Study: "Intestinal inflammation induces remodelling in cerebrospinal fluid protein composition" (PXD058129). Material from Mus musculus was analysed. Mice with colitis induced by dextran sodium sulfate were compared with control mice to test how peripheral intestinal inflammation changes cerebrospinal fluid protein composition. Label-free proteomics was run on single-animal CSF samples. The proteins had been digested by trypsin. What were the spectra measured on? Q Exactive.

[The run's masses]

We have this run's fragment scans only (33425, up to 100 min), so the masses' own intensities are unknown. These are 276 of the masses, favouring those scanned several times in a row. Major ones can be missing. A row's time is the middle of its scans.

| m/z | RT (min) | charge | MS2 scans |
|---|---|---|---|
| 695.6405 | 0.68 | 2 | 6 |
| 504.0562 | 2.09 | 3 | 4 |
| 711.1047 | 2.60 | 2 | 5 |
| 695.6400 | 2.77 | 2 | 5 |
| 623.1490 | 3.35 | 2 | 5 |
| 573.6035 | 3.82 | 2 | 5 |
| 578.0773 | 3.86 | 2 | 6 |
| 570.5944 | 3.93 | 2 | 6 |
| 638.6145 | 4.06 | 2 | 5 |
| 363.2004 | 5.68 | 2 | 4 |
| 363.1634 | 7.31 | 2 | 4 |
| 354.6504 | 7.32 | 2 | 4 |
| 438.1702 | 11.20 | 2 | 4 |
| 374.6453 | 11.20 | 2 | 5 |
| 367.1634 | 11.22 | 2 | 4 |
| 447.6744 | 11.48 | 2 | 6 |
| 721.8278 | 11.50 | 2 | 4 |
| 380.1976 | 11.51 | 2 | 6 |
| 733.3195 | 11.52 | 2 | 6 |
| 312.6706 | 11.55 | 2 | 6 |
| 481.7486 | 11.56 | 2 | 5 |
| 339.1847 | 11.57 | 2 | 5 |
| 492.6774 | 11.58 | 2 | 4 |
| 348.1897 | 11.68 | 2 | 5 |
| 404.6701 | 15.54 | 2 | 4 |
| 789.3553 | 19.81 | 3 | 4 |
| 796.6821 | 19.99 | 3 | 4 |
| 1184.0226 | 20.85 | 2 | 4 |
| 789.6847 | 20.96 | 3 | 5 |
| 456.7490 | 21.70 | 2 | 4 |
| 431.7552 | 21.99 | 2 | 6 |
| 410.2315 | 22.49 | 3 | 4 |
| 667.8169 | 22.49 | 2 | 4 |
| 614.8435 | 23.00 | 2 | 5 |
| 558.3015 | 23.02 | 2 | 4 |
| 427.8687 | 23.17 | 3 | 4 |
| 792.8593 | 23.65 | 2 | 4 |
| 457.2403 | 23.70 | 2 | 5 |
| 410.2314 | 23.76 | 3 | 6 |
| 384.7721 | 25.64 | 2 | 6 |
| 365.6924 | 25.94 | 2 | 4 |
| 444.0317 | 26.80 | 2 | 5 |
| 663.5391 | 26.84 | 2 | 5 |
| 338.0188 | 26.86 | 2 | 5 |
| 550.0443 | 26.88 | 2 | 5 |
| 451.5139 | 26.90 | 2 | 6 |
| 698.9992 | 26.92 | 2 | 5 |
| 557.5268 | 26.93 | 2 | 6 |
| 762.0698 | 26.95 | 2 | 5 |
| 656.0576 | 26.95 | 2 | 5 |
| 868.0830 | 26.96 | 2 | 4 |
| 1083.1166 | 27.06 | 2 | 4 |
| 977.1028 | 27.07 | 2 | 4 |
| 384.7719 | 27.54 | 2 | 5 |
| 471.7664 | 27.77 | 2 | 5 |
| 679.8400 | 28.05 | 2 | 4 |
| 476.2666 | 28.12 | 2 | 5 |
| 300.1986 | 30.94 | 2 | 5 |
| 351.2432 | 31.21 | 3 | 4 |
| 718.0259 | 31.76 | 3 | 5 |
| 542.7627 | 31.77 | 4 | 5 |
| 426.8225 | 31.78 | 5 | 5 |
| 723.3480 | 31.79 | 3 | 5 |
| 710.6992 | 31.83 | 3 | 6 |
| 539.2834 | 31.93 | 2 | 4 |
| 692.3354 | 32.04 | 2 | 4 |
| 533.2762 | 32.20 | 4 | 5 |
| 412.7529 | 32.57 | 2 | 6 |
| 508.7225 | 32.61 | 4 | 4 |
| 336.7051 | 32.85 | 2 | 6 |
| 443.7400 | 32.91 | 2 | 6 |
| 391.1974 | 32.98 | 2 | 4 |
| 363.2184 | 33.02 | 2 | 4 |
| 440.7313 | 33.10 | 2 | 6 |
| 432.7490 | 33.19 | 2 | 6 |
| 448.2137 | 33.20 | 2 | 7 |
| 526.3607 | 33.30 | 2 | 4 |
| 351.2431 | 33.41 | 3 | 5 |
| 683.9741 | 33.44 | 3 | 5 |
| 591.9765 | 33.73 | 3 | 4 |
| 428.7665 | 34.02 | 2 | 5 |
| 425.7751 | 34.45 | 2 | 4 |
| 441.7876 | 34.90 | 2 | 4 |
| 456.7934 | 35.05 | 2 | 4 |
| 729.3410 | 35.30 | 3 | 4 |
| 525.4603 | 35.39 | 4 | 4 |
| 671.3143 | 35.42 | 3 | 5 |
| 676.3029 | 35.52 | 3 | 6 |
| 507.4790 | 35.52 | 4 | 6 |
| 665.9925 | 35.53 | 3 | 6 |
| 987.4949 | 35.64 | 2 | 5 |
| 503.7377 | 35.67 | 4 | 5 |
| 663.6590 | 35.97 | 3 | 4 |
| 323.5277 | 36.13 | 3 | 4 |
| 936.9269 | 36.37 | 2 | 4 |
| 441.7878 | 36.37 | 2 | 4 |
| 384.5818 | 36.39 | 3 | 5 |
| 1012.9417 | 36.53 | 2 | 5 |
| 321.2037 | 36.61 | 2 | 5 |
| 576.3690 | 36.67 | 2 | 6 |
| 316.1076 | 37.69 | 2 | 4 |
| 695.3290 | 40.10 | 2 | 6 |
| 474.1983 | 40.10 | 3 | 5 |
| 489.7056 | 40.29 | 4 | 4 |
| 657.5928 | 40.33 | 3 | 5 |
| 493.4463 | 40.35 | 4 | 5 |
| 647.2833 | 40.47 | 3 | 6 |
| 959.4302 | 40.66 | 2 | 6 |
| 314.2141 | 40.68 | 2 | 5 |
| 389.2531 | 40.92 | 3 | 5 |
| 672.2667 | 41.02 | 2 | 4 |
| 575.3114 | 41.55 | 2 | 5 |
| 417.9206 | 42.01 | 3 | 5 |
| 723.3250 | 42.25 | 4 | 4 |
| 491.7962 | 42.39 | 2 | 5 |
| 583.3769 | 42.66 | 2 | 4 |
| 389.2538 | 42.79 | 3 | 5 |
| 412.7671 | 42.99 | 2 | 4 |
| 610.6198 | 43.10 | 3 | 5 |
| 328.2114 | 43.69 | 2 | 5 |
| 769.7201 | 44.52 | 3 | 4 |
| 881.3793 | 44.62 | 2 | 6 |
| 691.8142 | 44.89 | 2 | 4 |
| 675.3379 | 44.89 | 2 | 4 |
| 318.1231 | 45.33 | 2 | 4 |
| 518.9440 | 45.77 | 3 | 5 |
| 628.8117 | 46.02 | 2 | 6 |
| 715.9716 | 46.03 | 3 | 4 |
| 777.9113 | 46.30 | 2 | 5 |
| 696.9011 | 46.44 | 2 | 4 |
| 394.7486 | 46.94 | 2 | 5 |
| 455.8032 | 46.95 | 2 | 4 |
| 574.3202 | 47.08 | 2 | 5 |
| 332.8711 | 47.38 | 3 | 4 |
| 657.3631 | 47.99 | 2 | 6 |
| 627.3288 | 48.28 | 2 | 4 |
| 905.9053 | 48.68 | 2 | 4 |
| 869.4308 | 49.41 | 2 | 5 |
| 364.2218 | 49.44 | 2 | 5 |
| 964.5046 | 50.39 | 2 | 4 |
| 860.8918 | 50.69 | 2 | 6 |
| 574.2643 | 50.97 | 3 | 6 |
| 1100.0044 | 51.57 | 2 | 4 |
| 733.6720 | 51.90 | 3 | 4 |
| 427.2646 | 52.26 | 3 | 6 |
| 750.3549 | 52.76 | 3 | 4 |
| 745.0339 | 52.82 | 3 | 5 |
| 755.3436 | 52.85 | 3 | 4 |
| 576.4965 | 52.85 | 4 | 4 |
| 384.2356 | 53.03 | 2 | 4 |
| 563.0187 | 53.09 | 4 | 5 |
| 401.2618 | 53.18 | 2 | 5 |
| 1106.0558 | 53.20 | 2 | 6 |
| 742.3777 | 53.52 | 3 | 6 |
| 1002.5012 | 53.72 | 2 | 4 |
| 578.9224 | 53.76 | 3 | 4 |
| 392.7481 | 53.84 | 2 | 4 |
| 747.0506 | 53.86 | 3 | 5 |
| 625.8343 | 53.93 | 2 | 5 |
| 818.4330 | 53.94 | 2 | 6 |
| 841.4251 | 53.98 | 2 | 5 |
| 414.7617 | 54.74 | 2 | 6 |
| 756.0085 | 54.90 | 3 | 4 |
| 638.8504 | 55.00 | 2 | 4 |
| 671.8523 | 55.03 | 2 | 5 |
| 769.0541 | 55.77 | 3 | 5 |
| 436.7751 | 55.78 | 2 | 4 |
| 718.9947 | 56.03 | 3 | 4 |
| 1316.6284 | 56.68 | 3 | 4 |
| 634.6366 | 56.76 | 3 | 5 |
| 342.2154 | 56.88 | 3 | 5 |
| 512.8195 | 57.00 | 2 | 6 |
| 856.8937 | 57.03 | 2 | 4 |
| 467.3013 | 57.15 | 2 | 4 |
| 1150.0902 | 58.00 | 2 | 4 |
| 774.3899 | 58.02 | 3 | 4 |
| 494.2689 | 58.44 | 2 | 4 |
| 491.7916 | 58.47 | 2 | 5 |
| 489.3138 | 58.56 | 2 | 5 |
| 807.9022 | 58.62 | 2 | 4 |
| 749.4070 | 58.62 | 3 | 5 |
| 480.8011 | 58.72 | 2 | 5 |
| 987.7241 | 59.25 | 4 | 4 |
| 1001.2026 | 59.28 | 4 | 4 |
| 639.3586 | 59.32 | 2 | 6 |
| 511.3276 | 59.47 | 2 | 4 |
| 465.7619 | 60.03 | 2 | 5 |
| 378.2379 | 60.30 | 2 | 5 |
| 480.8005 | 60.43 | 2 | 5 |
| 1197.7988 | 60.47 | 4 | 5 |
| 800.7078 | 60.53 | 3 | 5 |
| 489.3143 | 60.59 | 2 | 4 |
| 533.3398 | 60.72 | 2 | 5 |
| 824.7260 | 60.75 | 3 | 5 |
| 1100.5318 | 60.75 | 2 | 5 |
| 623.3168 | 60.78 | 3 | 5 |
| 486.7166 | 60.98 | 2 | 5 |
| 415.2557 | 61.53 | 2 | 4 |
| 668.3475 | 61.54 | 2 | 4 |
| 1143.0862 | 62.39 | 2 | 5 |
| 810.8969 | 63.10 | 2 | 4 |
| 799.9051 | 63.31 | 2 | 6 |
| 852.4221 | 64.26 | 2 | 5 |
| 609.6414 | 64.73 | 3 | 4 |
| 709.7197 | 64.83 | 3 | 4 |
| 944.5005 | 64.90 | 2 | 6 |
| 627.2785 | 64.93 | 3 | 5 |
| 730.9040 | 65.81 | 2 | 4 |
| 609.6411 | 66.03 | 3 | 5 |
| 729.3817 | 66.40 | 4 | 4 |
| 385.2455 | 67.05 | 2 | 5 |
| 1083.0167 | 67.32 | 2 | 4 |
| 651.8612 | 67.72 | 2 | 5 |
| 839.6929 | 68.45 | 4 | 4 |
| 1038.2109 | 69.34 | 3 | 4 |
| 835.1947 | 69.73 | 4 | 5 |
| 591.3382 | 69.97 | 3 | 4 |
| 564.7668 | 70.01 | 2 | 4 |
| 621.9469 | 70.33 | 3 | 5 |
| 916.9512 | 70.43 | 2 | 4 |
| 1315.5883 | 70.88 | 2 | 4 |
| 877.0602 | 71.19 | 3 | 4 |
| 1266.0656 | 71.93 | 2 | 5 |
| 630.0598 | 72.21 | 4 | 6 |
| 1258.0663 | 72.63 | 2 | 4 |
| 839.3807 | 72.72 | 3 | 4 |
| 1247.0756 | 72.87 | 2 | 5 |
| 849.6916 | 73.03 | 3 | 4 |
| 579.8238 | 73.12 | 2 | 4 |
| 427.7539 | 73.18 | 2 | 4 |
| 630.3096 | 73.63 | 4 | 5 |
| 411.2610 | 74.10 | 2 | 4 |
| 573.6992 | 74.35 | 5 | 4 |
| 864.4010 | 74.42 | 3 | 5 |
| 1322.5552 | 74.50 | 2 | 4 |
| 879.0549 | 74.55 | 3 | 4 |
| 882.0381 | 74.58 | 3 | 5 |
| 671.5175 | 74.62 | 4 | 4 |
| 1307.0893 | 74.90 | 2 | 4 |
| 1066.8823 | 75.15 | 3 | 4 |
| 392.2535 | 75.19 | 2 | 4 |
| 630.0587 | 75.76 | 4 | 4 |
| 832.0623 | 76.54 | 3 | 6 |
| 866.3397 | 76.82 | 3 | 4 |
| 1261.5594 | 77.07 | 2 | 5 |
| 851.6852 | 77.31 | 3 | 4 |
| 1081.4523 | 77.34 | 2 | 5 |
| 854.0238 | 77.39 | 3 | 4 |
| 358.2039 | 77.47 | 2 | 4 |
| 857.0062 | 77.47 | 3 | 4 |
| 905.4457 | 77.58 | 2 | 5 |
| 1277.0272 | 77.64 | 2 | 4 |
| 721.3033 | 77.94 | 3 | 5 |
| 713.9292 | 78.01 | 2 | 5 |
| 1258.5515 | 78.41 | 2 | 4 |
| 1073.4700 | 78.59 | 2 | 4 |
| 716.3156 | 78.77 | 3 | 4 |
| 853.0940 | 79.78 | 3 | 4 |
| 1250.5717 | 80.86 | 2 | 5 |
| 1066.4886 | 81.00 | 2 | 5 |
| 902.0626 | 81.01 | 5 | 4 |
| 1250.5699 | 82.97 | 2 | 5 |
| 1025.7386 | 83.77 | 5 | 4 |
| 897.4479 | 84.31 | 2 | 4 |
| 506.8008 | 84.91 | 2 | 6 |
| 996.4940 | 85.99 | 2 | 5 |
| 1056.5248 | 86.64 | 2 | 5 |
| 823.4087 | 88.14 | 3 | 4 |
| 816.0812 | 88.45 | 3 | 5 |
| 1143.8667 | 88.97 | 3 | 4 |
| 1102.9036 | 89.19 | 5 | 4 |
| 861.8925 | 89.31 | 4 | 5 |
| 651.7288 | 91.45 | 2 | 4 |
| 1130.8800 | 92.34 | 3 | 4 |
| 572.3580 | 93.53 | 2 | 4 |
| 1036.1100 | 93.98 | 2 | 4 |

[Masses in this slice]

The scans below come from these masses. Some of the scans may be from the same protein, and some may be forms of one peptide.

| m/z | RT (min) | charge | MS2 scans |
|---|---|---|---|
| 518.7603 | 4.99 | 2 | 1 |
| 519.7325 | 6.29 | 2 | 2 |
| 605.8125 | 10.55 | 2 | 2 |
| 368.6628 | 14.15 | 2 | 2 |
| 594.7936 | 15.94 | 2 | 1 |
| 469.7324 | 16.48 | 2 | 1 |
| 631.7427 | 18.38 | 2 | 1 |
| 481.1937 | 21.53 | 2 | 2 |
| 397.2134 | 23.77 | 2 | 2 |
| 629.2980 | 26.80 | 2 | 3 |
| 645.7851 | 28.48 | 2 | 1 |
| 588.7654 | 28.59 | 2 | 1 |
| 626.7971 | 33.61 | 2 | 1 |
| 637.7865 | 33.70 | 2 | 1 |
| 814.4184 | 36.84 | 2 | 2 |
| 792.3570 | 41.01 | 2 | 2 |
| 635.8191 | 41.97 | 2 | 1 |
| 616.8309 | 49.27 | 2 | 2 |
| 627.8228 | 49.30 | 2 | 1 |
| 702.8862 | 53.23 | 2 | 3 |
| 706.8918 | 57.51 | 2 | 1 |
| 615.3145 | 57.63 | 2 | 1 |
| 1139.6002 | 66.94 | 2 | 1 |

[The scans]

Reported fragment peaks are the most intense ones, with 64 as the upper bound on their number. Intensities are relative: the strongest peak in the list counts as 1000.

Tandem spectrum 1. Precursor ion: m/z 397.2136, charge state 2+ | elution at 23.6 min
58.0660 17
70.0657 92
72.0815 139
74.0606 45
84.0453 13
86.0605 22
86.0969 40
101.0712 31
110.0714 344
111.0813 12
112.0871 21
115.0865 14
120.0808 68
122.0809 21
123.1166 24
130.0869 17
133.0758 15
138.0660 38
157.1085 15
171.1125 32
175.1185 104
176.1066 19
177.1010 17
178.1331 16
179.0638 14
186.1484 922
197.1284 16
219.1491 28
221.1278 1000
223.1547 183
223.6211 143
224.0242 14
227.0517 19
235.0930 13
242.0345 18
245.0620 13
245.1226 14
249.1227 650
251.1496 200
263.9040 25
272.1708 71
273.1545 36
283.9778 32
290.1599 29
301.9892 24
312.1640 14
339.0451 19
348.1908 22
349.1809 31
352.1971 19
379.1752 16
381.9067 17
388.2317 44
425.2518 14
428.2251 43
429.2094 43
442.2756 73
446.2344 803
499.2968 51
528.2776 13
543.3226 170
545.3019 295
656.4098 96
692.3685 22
Assigned peaks:
175.1185: y(1) +R
349.1809: y(3) +SS
446.2344: y(4) +P
223.6211: y(4)^2
545.3019: y(5) +V
273.1545: y(5)^2
692.3685: y(6) +F
249.1227: b(2) +TF
348.1908: b(3) +V
157.1085: y(1)-18
245.1226: y(2)-17
428.2251: y(4)-18
429.2094: y(4)-17
528.2776: y(5)-17
74.0606: a(1)
221.1278: a(2)
197.1284: internal-VP
70.0657: immonium P
72.0815: immonium V
112.0871: immonium R-17
120.0808: immonium F
Proposed peptide: TFVPSSR
Chance of being right: 99%

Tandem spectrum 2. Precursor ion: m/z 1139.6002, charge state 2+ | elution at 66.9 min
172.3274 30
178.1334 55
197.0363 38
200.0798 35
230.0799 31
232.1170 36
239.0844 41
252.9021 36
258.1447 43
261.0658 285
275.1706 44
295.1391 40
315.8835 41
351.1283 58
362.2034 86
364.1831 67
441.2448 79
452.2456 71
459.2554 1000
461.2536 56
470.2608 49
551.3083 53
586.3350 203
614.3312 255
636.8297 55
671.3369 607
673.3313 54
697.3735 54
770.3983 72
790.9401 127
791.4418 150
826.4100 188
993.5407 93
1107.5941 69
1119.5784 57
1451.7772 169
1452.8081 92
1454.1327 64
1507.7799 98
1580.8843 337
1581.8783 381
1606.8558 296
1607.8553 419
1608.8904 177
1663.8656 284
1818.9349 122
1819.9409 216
Assigned peaks:
275.1706: y(2) +QK
362.2034: y(3) +S
459.2554: y(4) +P
671.3369: y(6) +PD
770.3983: y(7) +V
1451.7772: y(13)
1663.8656: y(15) +PD
364.1831: b(3) +LYS
614.3312: b(5) +LH
826.4100: b(7) +PD
1107.5941: b(10) +PIA
1507.7799: b(13) +TWL
1606.8558: b(14) +V
1818.9349: b(16) +PD
258.1447: y(2)-17
441.2448: y(4)-18
586.3350: a(5)
1607.8553: b(14) 13C
1819.9409: b(16) 13C
Proposed peptide: LYSLHPDPIATWLVPDPSQK at M+1
Chance of being right: 90%

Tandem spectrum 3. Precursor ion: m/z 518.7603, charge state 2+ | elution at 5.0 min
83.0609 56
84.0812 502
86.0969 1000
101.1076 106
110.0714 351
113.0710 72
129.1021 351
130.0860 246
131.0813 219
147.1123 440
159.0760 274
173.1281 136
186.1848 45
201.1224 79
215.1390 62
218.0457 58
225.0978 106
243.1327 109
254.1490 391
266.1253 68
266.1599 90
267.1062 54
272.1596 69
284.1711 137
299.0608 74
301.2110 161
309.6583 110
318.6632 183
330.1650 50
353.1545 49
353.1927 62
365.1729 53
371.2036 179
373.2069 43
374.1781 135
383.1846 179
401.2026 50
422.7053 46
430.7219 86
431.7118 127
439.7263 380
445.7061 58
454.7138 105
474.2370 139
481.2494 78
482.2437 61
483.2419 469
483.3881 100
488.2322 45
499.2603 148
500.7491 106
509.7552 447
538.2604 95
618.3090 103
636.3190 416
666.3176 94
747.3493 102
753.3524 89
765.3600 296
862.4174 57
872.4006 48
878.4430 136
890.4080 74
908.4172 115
Assigned peaks:
147.1123: y(1) +K
284.1711: y(2) +H
371.2036: y(3) +S
499.2603: y(4) +Q
636.3190: y(5) +H
318.6632: y(5)^2
765.3600: y(6) +E
383.1846: y(6)^2
878.4430: y(7) +L
439.7263: y(7)^2
483.2419: y(8)^2 +S
159.0760: b(2) +AS
272.1596: b(3) +L
401.2026: b(4) +E
538.2604: b(5) +H
666.3176: b(6) +Q
753.3524: b(7) +S
890.4080: b(8) +H
445.7061: b(8)^2
129.1021: y(1)-18
130.0860: y(1)-17
266.1599: y(2)-18
353.1927: y(3)-18
481.2494: y(4)-18
618.3090: y(5)-18
309.6583: y(5)-18^2
747.3493: y(6)-18
374.1781: y(6)-18^2
430.7219: y(7)-18^2
474.2370: y(8)-18^2
254.1490: b(3)-18
872.4006: b(8)-18
131.0813: a(2)
373.2069: a(4)
862.4174: a(8)
509.7552: precursor-18^2
173.1281: internal-SL-28
201.1224: internal-SL
215.1390: internal-LE-28
225.0978: internal-SH
243.1327: internal-LE
266.1253: internal-HQ
267.1062: internal-EH
330.1650: internal-SLE
353.1545: internal-HQS
84.0812: immonium K-17
86.0969: immonium L/I
101.1076: immonium K
110.0714: immonium H
Proposed peptide: ASLEHQSHK
Chance of being right: 99%

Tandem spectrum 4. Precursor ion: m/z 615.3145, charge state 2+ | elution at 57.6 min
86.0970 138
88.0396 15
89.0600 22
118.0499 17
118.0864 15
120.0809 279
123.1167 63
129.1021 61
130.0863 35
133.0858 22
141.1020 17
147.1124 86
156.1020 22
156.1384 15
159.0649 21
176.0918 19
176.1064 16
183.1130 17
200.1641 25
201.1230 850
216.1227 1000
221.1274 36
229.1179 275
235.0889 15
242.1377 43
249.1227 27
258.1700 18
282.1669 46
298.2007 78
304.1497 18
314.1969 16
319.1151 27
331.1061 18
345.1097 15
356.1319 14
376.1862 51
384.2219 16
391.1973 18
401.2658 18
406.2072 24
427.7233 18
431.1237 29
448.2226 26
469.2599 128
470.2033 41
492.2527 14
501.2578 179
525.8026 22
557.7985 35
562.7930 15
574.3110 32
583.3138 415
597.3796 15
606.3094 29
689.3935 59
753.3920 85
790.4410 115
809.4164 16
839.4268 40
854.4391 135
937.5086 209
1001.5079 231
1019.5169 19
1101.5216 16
Assigned peaks: -
Proposed peptide: unassigned

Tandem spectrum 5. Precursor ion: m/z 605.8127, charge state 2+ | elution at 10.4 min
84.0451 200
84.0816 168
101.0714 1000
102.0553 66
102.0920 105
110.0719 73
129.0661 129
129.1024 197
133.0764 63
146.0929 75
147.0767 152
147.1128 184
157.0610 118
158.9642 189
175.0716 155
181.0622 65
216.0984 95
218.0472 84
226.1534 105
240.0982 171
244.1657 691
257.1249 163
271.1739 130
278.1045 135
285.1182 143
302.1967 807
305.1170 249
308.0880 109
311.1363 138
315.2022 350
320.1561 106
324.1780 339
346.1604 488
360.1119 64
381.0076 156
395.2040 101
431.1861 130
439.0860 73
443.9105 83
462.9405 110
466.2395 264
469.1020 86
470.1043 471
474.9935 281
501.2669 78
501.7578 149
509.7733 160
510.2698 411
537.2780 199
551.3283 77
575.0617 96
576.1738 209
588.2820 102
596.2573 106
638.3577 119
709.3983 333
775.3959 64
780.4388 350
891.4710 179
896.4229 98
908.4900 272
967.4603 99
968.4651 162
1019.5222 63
Assigned peaks:
147.1128: y(1) +K
244.1657: y(2) +P
315.2022: y(3) +A
551.3283: y(5) +HV
638.3577: y(6) +S
709.3983: y(7) +A
780.4388: y(8) +A
908.4900: y(9) +Q
175.0716: b(2) +SS
431.1861: b(4) +QQ
896.4229: b(9)
967.4603: b(10) +A
129.1024: y(1)-18
226.1534: y(2)-18
891.4710: y(9)-17
1019.5222: y(10)-17
509.7733: y(10)-18^2
510.2698: y(10)-17^2
157.0610: b(2)-18
285.1182: b(3)-18
147.0767: a(2)
395.2040: internal-ASHV
84.0451: immonium Q-17
84.0816: immonium K-17
101.0714: immonium Q
110.0719: immonium H
Proposed peptide: SSQQAASHVAPK
Chance of being right: 99%

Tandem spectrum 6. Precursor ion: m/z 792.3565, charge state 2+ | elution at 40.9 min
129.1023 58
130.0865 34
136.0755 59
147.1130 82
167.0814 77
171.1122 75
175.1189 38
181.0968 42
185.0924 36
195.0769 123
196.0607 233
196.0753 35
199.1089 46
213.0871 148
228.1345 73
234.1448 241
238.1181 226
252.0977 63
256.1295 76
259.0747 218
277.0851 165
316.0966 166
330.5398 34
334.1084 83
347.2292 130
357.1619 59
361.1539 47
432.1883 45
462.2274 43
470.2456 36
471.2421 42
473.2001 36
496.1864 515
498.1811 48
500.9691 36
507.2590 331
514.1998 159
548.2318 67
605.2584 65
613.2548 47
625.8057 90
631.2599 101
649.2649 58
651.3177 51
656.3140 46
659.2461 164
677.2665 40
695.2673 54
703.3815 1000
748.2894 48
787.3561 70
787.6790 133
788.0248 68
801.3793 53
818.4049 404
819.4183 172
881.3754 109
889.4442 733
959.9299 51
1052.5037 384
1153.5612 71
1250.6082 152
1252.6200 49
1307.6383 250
Assigned peaks:
147.1130: y(1) +K
234.1448: y(2) +S
347.2292: y(3) +L
507.2590: y(4) +C[Carbamidomethyl]
703.3815: y(6) +PV
818.4049: y(7) +D
889.4442: y(8) +A
1052.5037: y(9) +Y
1153.5612: y(10) +T
1250.6082: y(11) +P
625.8057: y(11)^2
1307.6383: y(12) +G
277.0851: b(2) +EM[Oxidation]
334.1084: b(3) +G
695.2673: b(6) +PTY
129.1023: y(1)-18
130.0865: y(1)-17
801.3793: y(7)-17
213.0871: b(2)-64
259.0747: b(2)-18
316.0966: b(3)-18
514.1998: b(5)-18
677.2665: b(6)-18
748.2894: b(7)-18
171.1122: internal-PT-28
181.0968: internal-PT-18
199.1089: internal-PT
238.1181: internal-GPT-18
256.1295: internal-GPT
357.1619: internal-PVC[Carbamidomethyl]
361.1539: internal-C[Carbamidomethyl]LS
470.2456: internal-PVC[Carbamidomethyl]L
548.2318: internal-PTYAD
136.0755: immonium Y
Proposed peptide: EM[Oxidation]GPTYADPVC[Carbamidomethyl]LSK
Chance of being right: 99%

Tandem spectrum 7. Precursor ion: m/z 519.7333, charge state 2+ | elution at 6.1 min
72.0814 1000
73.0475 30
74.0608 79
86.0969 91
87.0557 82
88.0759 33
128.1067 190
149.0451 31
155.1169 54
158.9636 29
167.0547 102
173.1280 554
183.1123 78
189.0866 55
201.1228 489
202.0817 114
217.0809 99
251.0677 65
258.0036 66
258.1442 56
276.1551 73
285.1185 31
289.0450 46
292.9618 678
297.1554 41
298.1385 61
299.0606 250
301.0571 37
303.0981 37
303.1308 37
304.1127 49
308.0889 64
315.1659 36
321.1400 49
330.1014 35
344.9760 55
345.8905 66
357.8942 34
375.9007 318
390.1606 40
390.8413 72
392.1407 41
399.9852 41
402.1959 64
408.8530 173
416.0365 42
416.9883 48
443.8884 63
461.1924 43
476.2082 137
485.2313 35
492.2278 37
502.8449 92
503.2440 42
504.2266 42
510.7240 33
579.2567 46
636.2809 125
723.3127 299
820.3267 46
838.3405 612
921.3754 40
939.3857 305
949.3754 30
Assigned peaks:
276.1551: y(2) +EK
492.2278: y(4) +SE
579.2567: y(5) +S
636.2809: y(6) +G
723.3127: y(7) +S
838.3405: y(8) +D
939.3857: y(9) +T
201.1228: b(2) +VT
258.1442: y(2)-18
820.3267: y(8)-18
921.3754: y(9)-18
461.1924: y(9)-18^2
183.1123: b(2)-18
298.1385: b(3)-18
173.1280: a(2)
510.7240: precursor-18^2
189.0866: internal-TD-28
217.0809: internal-TD
304.1127: internal-TDS
72.0814: immonium V
74.0608: immonium T
Proposed peptide: VTDSGSSEEK
Chance of being right: 99%

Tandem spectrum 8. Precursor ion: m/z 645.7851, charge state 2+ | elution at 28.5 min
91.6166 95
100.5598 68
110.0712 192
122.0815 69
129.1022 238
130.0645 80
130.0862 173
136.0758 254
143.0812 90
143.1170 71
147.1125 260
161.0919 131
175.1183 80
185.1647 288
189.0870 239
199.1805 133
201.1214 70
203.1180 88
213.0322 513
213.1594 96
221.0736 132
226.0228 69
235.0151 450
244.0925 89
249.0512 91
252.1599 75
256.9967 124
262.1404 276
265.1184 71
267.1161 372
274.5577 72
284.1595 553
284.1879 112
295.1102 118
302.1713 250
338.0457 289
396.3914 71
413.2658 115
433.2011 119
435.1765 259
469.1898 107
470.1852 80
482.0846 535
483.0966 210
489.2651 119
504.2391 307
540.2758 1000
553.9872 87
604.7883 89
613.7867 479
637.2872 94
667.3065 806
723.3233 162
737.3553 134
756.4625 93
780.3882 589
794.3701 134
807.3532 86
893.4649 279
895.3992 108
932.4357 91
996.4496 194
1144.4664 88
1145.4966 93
Assigned peaks:
147.1125: y(1) +K
262.1404: y(2) +D
489.2651: y(4) +QV
723.3233: y(6) +PD[Cation:Na]
794.3701: y(7) +A
895.3992: y(8) +T
996.4496: y(9) +T
295.1102: b(2) +M[Oxidation]F
1144.4664: b(10)
129.1022: y(1)-18
130.0862: y(1)-17
267.1161: a(2)
613.7867: precursor-64^2
Proposed peptide: M[Oxidation]FTTAPDQVDK, carrying a sodium ion in place of a proton (+21.982 Da) at an undetermined site
Chance of being right: 90%

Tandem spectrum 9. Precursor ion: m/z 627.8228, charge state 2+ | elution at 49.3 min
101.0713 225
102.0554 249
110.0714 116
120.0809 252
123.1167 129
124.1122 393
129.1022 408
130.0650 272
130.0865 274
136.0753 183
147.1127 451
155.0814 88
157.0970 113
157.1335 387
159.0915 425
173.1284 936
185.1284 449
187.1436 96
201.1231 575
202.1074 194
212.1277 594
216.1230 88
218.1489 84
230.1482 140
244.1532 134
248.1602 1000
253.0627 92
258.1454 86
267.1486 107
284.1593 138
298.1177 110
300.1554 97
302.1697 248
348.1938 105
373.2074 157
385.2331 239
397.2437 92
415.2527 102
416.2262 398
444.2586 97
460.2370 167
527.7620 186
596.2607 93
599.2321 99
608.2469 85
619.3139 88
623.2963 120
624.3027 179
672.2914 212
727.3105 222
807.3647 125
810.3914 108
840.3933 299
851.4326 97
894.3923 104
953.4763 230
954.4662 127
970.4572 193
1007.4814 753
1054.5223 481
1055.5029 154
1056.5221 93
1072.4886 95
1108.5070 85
Assigned peaks:
147.1127: y(1) +K
248.1602: y(2) +T
596.2607: y(5) +NPD[Cation:Na]
727.3105: y(6) +M
840.3933: y(7) +L
953.4763: y(8) +L
1054.5223: y(9) +T
527.7620: y(9)^2
201.1231: b(2) +SL
302.1697: b(3) +T
415.2527: b(4) +L
1007.4814: b(9)
129.1022: y(1)-18
130.0865: y(1)-17
230.1482: y(2)-18
284.1593: b(3)-18
397.2437: b(4)-18
173.1284: a(2)
619.3139: precursor-17^2
Proposed peptide: SLTLLMNPDTK with a sodium ion in place of a proton (+21.982 Da) (unlocalised)
Chance of being right: 90%

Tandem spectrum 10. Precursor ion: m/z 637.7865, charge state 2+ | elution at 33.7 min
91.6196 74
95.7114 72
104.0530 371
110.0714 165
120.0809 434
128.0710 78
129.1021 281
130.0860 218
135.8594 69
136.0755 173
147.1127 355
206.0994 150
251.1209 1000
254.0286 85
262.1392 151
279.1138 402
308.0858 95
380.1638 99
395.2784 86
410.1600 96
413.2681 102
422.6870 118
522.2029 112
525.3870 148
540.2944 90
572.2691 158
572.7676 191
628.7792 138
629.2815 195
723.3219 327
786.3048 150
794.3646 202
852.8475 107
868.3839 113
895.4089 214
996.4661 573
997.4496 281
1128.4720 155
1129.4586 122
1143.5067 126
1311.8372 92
Compared with scan 8, this peptide measures about 16.00 Da lighter. Recurring here: scan 8's y(1), y(2), y(6), y(7), y(8) and y(9). Moved by the same mass: scan 8's b(2) to 279.1138, b(10) to 1128.4720.
Assigned peaks:
147.1127: y(1) +K
262.1392: y(2) +D
723.3219: y(6)
794.3646: y(7) +A
895.4089: y(8) +T
996.4661: y(9) +T
1143.5067: y(10) +F
572.2691: y(10)^2
279.1138: b(2) +MF
380.1638: b(3) +T
786.3048: b(7)
1128.4720: b(10) +QVD
129.1021: y(1)-18
130.0860: y(1)-17
251.1209: a(2)
628.7792: precursor-18^2
629.2815: precursor-17^2
104.0530: immonium M
120.0809: immonium F
572.7676: y(10)^2 13C
Proposed peptide: MFTTAPDQVDK with a sodium ion in place of a proton (+21.982 Da); the site is not settled
Chance of being right: 90%

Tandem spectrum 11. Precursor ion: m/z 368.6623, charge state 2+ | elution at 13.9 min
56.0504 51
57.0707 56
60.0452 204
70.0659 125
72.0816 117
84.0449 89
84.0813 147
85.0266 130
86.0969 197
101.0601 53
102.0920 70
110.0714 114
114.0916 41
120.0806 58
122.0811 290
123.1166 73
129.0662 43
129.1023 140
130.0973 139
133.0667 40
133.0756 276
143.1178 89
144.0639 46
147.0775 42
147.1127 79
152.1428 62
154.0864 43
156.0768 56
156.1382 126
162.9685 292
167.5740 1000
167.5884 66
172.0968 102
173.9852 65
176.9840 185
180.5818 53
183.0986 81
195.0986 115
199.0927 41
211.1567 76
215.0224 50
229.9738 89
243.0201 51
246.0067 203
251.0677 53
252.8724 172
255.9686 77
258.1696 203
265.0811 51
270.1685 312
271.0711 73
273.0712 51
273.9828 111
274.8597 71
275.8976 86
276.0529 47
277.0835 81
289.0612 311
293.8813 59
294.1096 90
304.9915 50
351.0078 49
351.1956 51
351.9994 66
Assigned peaks: -
Proposed peptide: no confident match

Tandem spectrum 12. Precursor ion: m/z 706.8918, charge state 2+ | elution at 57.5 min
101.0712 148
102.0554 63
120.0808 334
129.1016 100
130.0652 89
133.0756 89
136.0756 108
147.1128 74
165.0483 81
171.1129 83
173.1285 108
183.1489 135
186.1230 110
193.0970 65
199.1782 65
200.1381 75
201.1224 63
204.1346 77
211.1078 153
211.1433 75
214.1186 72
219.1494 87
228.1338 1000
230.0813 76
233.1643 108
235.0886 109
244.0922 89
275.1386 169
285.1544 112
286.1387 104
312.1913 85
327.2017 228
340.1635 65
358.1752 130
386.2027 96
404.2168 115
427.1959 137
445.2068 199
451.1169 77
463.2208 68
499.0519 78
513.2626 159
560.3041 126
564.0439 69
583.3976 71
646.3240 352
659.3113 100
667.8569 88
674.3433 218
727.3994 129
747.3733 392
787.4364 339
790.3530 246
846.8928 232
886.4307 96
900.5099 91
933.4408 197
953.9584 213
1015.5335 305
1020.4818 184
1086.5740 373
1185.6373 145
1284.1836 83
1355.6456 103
Assigned peaks:
147.1128: y(1) +K
404.2168: y(3) +QE
560.3041: y(5) +GV
674.3433: y(6) +N
787.4364: y(7) +I
900.5099: y(8) +I
1015.5335: y(9) +D
1086.5740: y(10) +A
1185.6373: y(11) +V
228.1338: b(2) +IN
327.2017: b(3) +V
513.2626: b(5) +AD
129.1016: y(1)-18
386.2027: y(3)-18
211.1078: b(2)-17
200.1381: a(2)
285.1544: internal-NVA
286.1387: internal-VAD
101.0712: immonium Q
102.0554: immonium E
Proposed peptide: INVADIINGVQEK
Chance of being right: 99%

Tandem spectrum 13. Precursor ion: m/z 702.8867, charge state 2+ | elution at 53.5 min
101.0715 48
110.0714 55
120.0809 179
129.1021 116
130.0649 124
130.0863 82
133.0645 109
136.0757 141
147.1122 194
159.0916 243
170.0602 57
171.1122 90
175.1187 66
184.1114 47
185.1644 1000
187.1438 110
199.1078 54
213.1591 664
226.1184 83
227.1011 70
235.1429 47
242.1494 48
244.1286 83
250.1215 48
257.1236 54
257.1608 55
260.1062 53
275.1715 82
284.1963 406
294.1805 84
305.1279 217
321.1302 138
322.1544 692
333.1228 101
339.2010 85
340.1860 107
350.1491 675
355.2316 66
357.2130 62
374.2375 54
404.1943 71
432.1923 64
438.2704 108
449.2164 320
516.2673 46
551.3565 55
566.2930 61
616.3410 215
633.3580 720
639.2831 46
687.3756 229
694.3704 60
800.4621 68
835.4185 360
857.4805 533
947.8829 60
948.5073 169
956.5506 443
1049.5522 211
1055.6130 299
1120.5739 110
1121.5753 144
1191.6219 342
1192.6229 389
Assigned peaks:
147.1122: y(1) +K
275.1715: y(2) +Q
374.2375: y(3) +V
616.3410: y(6) +GNA
687.3756: y(7) +A
800.4621: y(8) +L
857.4805: y(9) +G
956.5506: y(10) +V
1055.6130: y(11) +V
350.1491: b(2) +WY
449.2164: b(3) +V
129.1021: y(1)-18
130.0863: y(1)-17
257.1608: y(2)-18
357.2130: y(3)-17
322.1544: a(2)
694.3704: precursor-17^2
242.1494: internal-GLA
101.0715: immonium Q
136.0757: immonium Y
159.0916: immonium W
Proposed peptide: WYVVGLAGNAVQK
Chance of being right: 99%

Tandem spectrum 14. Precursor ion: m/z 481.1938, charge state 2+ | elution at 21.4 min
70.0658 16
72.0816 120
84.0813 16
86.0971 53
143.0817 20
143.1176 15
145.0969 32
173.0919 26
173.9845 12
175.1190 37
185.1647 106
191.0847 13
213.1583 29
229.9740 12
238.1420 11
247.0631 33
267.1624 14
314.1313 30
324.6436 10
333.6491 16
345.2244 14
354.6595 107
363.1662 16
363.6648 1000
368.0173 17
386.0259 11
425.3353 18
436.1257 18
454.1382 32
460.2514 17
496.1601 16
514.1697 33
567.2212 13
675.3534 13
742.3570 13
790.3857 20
Assigned peaks: -
Proposed peptide: unassigned

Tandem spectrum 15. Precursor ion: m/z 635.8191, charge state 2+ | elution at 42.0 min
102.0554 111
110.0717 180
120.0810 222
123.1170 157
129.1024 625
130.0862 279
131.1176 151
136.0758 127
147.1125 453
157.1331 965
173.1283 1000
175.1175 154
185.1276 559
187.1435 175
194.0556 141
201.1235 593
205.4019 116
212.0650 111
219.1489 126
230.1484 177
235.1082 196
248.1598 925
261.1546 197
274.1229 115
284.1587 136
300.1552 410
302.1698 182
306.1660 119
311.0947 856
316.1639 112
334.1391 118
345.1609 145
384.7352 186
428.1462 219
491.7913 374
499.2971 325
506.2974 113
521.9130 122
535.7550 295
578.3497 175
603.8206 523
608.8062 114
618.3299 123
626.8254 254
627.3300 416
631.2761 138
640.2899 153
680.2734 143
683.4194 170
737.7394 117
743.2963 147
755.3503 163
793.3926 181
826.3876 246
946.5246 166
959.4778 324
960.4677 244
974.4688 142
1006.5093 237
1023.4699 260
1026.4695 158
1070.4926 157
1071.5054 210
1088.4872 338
Compared with scan 9, this peptide measures about 15.99 Da heavier. Shared peaks include scan 9's b(2), b(3), y(1) and y(2). Shifted by that mass, divided by the ion's charge: scan 9's b(9) to 1023.4699, y(6) to 743.2963, y(9)^2 to 535.7550.
Assigned peaks:
147.1125: y(1) +K
248.1598: y(2) +T
743.2963: y(6)
535.7550: y(9)^2 +TLL
201.1235: b(2) +SL
302.1698: b(3) +T
1023.4699: b(9)
129.1024: y(1)-18
130.0862: y(1)-17
230.1484: y(2)-18
1006.5093: y(9)-64
284.1587: b(3)-18
959.4778: b(9)-64
173.1283: a(2)
603.8206: precursor-64^2
Proposed peptide: SLTLLM[Oxidation]NPDTK, carrying a sodium ion in place of a proton (+21.982 Da) at an undetermined site
Chance of being right: 90%

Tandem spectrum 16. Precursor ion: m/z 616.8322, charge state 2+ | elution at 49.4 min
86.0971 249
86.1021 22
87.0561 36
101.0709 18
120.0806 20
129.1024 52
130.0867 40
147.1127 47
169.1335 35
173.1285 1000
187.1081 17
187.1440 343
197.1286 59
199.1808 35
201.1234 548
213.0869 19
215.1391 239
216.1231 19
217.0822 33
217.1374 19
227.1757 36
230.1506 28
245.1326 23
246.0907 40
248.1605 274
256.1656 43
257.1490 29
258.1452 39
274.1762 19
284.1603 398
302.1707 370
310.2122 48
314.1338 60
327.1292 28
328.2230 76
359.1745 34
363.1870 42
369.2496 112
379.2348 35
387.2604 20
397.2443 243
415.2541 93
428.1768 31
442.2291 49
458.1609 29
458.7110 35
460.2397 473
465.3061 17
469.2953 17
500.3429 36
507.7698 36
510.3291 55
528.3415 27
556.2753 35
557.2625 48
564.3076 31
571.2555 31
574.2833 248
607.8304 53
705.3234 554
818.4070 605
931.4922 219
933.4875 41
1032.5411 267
Compared with scan 9, the neutral mass is about 21.98 Da lighter. Shared peaks include scan 9's b(2), b(3), b(4), y(1) and y(2). Moved by the same mass: scan 9's y(5) to 574.2833, y(6) to 705.3234, y(7) to 818.4070, y(8) to 931.4922, y(9) to 1032.5411.
Assigned peaks:
147.1127: y(1) +K
248.1605: y(2) +T
363.1870: y(3) +D
460.2397: y(4) +P
574.2833: y(5) +N
705.3234: y(6) +M
818.4070: y(7) +L
931.4922: y(8) +L
1032.5411: y(9) +T
201.1234: b(2) +SL
302.1707: b(3) +T
415.2541: b(4) +L
528.3415: b(5) +L
129.1024: y(1)-18
130.0867: y(1)-17
230.1506: y(2)-18
442.2291: y(4)-18
556.2753: y(5)-18
507.7698: y(9)-18^2
564.3076: y(10)-18^2
284.1603: b(3)-18
397.2443: b(4)-18
510.3291: b(5)-18
173.1285: a(2)
274.1762: a(3)
387.2604: a(4)
500.3429: a(5)
607.8304: precursor-18^2
187.1440: internal-LT-28
197.1286: internal-LT-18
199.1808: internal-LL-28
213.0869: internal-PD
215.1391: internal-LT
217.0822: internal-DT
217.1374: internal-LM-28
227.1757: internal-LL
245.1326: internal-LM
246.0907: internal-MN
310.2122: internal-LTL-18
314.1338: internal-PDT
327.1292: internal-NPD
328.2230: internal-LTL
359.1745: internal-LMN
428.1768: internal-NPDT
86.0971: immonium L/I
87.0561: immonium N
Proposed peptide: SLTLLMNPDTK
Chance of being right: 99%

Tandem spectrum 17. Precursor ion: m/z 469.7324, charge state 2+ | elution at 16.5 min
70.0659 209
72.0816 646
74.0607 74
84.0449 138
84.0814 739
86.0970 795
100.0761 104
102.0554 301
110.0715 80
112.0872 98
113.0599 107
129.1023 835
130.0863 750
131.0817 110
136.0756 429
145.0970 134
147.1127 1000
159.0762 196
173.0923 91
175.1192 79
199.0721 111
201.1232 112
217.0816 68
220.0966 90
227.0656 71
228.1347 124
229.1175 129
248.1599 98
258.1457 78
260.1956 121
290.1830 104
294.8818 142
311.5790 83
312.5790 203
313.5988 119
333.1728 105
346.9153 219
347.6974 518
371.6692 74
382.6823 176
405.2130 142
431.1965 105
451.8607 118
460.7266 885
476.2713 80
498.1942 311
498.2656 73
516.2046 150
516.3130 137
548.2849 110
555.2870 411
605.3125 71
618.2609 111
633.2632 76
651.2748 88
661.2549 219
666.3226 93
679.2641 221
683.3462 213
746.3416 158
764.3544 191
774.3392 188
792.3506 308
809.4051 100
Assigned peaks:
147.1127: y(1) +K
260.1956: y(2) +L
290.1830: y(4)^2 +RY
347.6974: y(5)^2 +D
809.4051: y(6) +D
405.2130: y(6)^2
516.2046: b(4)
679.2641: b(5) +Y
792.3506: b(6) +L
129.1023: y(1)-18
130.0863: y(1)-17
227.0656: b(2)-18
498.1942: b(4)-18
661.2549: b(5)-18
774.3392: b(6)-18
102.0554: a(1)
217.0816: a(2)
651.2748: a(5)
764.3544: a(6)
460.7266: precursor-18^2
548.2849: internal-DRYL
84.0449: immonium E-18
84.0814: immonium K-17
86.0970: immonium L/I
112.0872: immonium R-17
136.0756: immonium Y
Proposed peptide: EDDRYLK
Chance of being right: 99%

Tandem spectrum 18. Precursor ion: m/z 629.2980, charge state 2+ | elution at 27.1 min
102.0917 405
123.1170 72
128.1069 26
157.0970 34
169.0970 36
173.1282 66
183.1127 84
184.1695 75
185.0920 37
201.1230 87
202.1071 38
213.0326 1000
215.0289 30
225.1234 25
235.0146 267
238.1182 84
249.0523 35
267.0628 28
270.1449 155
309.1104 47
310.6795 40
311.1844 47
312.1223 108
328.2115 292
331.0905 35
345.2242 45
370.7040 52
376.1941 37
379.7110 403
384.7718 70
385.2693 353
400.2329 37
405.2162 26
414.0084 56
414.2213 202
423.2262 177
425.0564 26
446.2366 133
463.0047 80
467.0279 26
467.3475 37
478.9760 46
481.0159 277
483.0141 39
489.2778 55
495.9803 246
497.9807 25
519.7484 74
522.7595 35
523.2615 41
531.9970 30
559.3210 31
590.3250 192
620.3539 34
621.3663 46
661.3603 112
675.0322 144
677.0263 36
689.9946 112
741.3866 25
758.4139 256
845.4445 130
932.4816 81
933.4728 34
Assigned peaks: -
Proposed peptide: not identified

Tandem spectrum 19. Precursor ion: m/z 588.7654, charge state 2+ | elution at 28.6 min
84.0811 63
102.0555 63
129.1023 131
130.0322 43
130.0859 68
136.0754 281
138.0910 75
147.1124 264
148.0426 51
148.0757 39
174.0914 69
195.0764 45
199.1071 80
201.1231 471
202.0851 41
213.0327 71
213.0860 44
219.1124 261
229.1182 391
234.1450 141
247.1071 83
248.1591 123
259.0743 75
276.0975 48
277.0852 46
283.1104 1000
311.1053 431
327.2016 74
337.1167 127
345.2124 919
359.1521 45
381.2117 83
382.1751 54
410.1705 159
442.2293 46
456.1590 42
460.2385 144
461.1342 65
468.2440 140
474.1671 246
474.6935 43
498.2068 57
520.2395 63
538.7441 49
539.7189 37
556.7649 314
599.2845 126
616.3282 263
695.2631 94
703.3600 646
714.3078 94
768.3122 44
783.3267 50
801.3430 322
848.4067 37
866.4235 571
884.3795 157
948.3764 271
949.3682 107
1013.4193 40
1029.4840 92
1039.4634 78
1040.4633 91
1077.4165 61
Assigned peaks:
147.1124: y(1) +K
248.1591: y(2) +T
345.2124: y(3) +P
460.2385: y(4) +D
616.3282: y(6) +GV
703.3600: y(7) +S
866.4235: y(8) +Y
1029.4840: y(9) +Y
311.1053: b(2) +M[Oxidation]Y
474.1671: b(3) +Y
129.1023: y(1)-18
130.0859: y(1)-17
327.2016: y(3)-18
442.2293: y(4)-18
848.4067: y(8)-18
247.1071: b(2)-64
410.1705: b(3)-64
456.1590: b(3)-18
768.3122: b(7)-64
283.1104: a(2)
556.7649: precursor-64^2
199.1071: internal-PT
213.0860: internal-DP
359.1521: internal-SGVD
84.0811: immonium K-17
136.0754: immonium Y
Proposed peptide: M[Oxidation]YYSGVDPTK
Chance of being right: 99%
Looks chimeric with: VEM[Oxidation]SDMSFSK/2 at m/z 588.75, with b(2) 229.1182, y(2) 234.1450, y(3) 381.2117, y(4) 468.2440, y(5) 599.2845, y(6) 714.3078, y(7) 801.3430, y(8) 948.3764, y(9) 1077.4165

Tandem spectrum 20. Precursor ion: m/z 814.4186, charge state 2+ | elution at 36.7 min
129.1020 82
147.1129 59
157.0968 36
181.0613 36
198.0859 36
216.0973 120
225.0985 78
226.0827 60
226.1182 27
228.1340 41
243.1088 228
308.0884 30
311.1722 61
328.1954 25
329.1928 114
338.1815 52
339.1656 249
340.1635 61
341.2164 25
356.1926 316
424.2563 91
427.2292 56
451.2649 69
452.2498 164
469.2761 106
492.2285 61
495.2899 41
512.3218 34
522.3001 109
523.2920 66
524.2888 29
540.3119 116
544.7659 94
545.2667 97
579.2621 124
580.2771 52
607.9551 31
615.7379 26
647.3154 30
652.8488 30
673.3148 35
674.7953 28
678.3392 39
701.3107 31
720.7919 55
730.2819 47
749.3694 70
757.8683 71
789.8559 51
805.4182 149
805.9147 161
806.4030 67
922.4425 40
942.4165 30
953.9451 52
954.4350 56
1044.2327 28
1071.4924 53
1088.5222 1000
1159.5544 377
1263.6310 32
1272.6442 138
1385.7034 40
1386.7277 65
Assigned peaks:
147.1129: y(1) +K
492.2285: y(4) +SEE
579.2621: y(5) +S
678.3392: y(6) +V
749.3694: y(7) +A
1088.5222: y(10) +PQN
544.7659: y(10)^2
1159.5544: y(11) +A
580.2771: y(11)^2
1272.6442: y(12) +L
243.1088: b(2) +QN
356.1926: b(3) +L
469.2761: b(4) +L
540.3119: b(5) +A
129.1020: y(1)-18
1071.4924: y(10)-17
225.0985: b(2)-18
226.0827: b(2)-17
338.1815: b(3)-18
339.1656: b(3)-17
451.2649: b(4)-18
452.2498: b(4)-17
522.3001: b(5)-18
523.2920: b(5)-17
328.1954: a(3)
512.3218: a(5)
805.4182: precursor-18^2
805.9147: precursor-17^2
226.1182: internal-PQ
228.1340: internal-NL
340.1635: internal-PQN
341.2164: internal-NLL
545.2667: y(10)^2 13C
Proposed peptide: QNLLAPQNAVSSEEK
Chance of being right: 99%

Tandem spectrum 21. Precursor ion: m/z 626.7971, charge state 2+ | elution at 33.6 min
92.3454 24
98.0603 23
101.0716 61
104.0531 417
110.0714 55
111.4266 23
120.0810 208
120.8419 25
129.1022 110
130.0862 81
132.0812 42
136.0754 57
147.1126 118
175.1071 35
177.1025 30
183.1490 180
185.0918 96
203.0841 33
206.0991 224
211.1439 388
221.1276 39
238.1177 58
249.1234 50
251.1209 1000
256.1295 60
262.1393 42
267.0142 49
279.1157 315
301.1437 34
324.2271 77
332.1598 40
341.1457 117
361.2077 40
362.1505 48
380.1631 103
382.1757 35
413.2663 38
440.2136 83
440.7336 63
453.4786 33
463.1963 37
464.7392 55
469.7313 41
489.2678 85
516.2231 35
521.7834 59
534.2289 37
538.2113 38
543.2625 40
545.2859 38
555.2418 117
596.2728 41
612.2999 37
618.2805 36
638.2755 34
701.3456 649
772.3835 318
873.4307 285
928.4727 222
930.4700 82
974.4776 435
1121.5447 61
Against scan 10, the neutral mass is about 21.98 Da lighter. Shared peaks include scan 10's b(2), b(3), y(1) and y(2). Shifted by that mass: that scan's y(6) to 701.3456, y(7) to 772.3835, y(8) to 873.4307, y(9) to 974.4776, y(10) to 1121.5447.
Assigned peaks:
147.1126: y(1) +K
262.1393: y(2) +D
361.2077: y(3) +V
489.2678: y(4) +Q
701.3456: y(6) +PD
772.3835: y(7) +A
873.4307: y(8) +T
974.4776: y(9) +T
1121.5447: y(10) +F
279.1157: b(2) +MF
380.1631: b(3) +T
129.1022: y(1)-18
130.0862: y(1)-17
362.1505: b(3)-18
463.1963: b(4)-18
251.1209: a(2)
618.2805: precursor-17^2
221.1276: internal-FT-28
249.1234: internal-FT
341.1457: internal-PDQ
440.2136: internal-PDQV
555.2418: internal-PDQVD
101.0716: immonium Q
104.0531: immonium M
120.0810: immonium F
Proposed peptide: MFTTAPDQVDK
Chance of being right: 99%

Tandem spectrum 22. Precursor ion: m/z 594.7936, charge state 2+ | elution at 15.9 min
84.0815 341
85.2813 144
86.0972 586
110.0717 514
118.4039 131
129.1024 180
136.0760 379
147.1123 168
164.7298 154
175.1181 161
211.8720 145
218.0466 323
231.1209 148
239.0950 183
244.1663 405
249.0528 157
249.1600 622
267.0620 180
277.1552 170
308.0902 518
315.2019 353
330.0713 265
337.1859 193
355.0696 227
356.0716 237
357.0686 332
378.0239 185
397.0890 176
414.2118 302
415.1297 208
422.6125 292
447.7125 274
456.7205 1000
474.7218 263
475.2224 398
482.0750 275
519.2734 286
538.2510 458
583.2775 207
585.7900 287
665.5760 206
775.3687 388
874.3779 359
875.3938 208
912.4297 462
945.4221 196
Assigned peaks:
147.1123: y(1) +K
244.1663: y(2) +P
315.2019: y(3) +A
775.3687: y(7)
912.4297: y(8) +H
456.7205: y(8)^2
538.2510: y(9)^2 +Y
277.1552: b(2) +IY
414.2118: b(3) +H
874.3779: b(7)
945.4221: b(8) +A
129.1024: y(1)-18
447.7125: y(8)-18^2
249.1600: a(2)
585.7900: precursor-18^2
84.0815: immonium K-17
86.0972: immonium L/I
110.0717: immonium H
136.0760: immonium Y
Proposed peptide: IYHSHVDAPK plus a sodium ion in place of a proton (+21.982 Da), site not determined
Chance of being right: 90%

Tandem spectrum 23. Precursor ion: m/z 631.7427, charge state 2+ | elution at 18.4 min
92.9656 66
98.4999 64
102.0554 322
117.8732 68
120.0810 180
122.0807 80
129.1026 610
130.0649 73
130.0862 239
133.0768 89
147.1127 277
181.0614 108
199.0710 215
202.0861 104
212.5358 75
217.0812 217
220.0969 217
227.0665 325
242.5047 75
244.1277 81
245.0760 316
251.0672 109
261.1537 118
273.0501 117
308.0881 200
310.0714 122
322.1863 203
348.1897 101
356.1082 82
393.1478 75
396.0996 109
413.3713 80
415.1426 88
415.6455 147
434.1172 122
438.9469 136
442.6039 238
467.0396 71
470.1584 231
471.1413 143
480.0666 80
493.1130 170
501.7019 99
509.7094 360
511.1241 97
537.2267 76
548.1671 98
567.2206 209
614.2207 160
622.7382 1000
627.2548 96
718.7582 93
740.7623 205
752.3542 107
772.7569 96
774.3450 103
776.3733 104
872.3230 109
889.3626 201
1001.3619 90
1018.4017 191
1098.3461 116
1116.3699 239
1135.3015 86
Assigned peaks:
147.1127: y(1) +K
261.1537: y(2) +N
348.1897: y(3) +S
752.3542: y(6) +FQE
889.3626: y(7) +D[Cation:Na]
1018.4017: y(8) +E
509.7094: y(8)^2
567.2206: y(9)^2 +D
245.0760: b(2) +ED
511.1241: b(4) +ED[Cation:Na]
1116.3699: b(9)
129.1026: y(1)-18
130.0862: y(1)-17
244.1277: y(2)-17
872.3230: y(7)-17
227.0665: b(2)-18
356.1082: b(3)-18
493.1130: b(4)-18
1098.3461: b(9)-18
102.0554: a(1)
217.0812: a(2)
622.7382: precursor-18^2
120.0810: immonium F
Proposed peptide: EDEDFQESNK with a sodium ion in place of a proton (+21.982 Da) (unlocalised)
Chance of being right: 90%

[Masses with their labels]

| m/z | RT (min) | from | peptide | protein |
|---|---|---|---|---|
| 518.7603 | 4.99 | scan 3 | ASLEHQSHK | Spp1 |
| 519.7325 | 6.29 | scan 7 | VTDSGSSEEK | Spp1 |
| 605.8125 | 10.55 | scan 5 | SSQQAASHVAPK | Cp |
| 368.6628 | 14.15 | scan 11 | unassigned | - |
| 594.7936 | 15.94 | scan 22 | IYHSHVDAPK, carrying a sodium ion in place of a proton (+21.982 Da) at an undetermined site | Cp |
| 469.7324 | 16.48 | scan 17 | EDDRYLK | Spp1 |
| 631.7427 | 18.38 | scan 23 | EDEDFQESNK with a sodium ion in place of a proton (+21.982 Da) (unlocalised) | Cp |
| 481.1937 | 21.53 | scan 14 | unassigned | - |
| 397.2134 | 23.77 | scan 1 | TFVPSSR | Lcn2 |
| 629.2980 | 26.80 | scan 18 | unassigned | - |
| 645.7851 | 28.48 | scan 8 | M[Oxidation]FTTAPDQVDK with a sodium ion in place of a proton (+21.982 Da); the site is not settled | Cp |
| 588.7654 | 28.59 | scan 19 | M[Oxidation]YYSGVDPTK | Cp |
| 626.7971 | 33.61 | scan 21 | MFTTAPDQVDK | Cp |
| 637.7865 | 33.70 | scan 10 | MFTTAPDQVDK and a sodium ion in place of a proton (+21.982 Da), position not fixed by the fragments | Cp |
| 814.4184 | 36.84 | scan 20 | QNLLAPQNAVSSEEK | Spp1 |
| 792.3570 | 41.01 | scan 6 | EM[Oxidation]GPTYADPVC[Carbamidomethyl]LSK | Cp |
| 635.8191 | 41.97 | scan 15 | SLTLLM[Oxidation]NPDTK with a sodium ion in place of a proton (+21.982 Da); the site is not settled | Cp |
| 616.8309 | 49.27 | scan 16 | SLTLLMNPDTK | Cp |
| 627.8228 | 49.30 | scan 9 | SLTLLMNPDTK, carrying a sodium ion in place of a proton (+21.982 Da) at an undetermined site | Cp |
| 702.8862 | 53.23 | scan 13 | WYVVGLAGNAVQK | Lcn2 |
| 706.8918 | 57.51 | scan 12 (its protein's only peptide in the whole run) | INVADIINGVQEK | Mgat5 (rests on one peptide) |
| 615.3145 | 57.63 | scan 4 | unassigned | - |
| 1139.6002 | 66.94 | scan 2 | LYSLHPDPIATWLVPDPSQK at M+1 | Spp1 |

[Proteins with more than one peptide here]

- Scans 1 and 13: 2 peptides of Neutrophil gelatinase-associated lipocalin (Lcn2, P11672). These scans cover residues 51-63 and 104-110 of its 200 residues.
- Scans 2, 3, 7, 17 and 20: 5 peptides of Osteopontin (Spp1, P10923). These scans cover residues 21-65, 249-257 and 273-279 of its 294 residues.
- Scans 5, 6, 8, 9, 10, 15, 16, 19, 21, 22 and 23: 7 peptides of Ceruloplasmin (Cp, Q61147). These scans cover residues 177-186, 496-507, 519-542, 594-614 and 677-687 of its 1061 residues.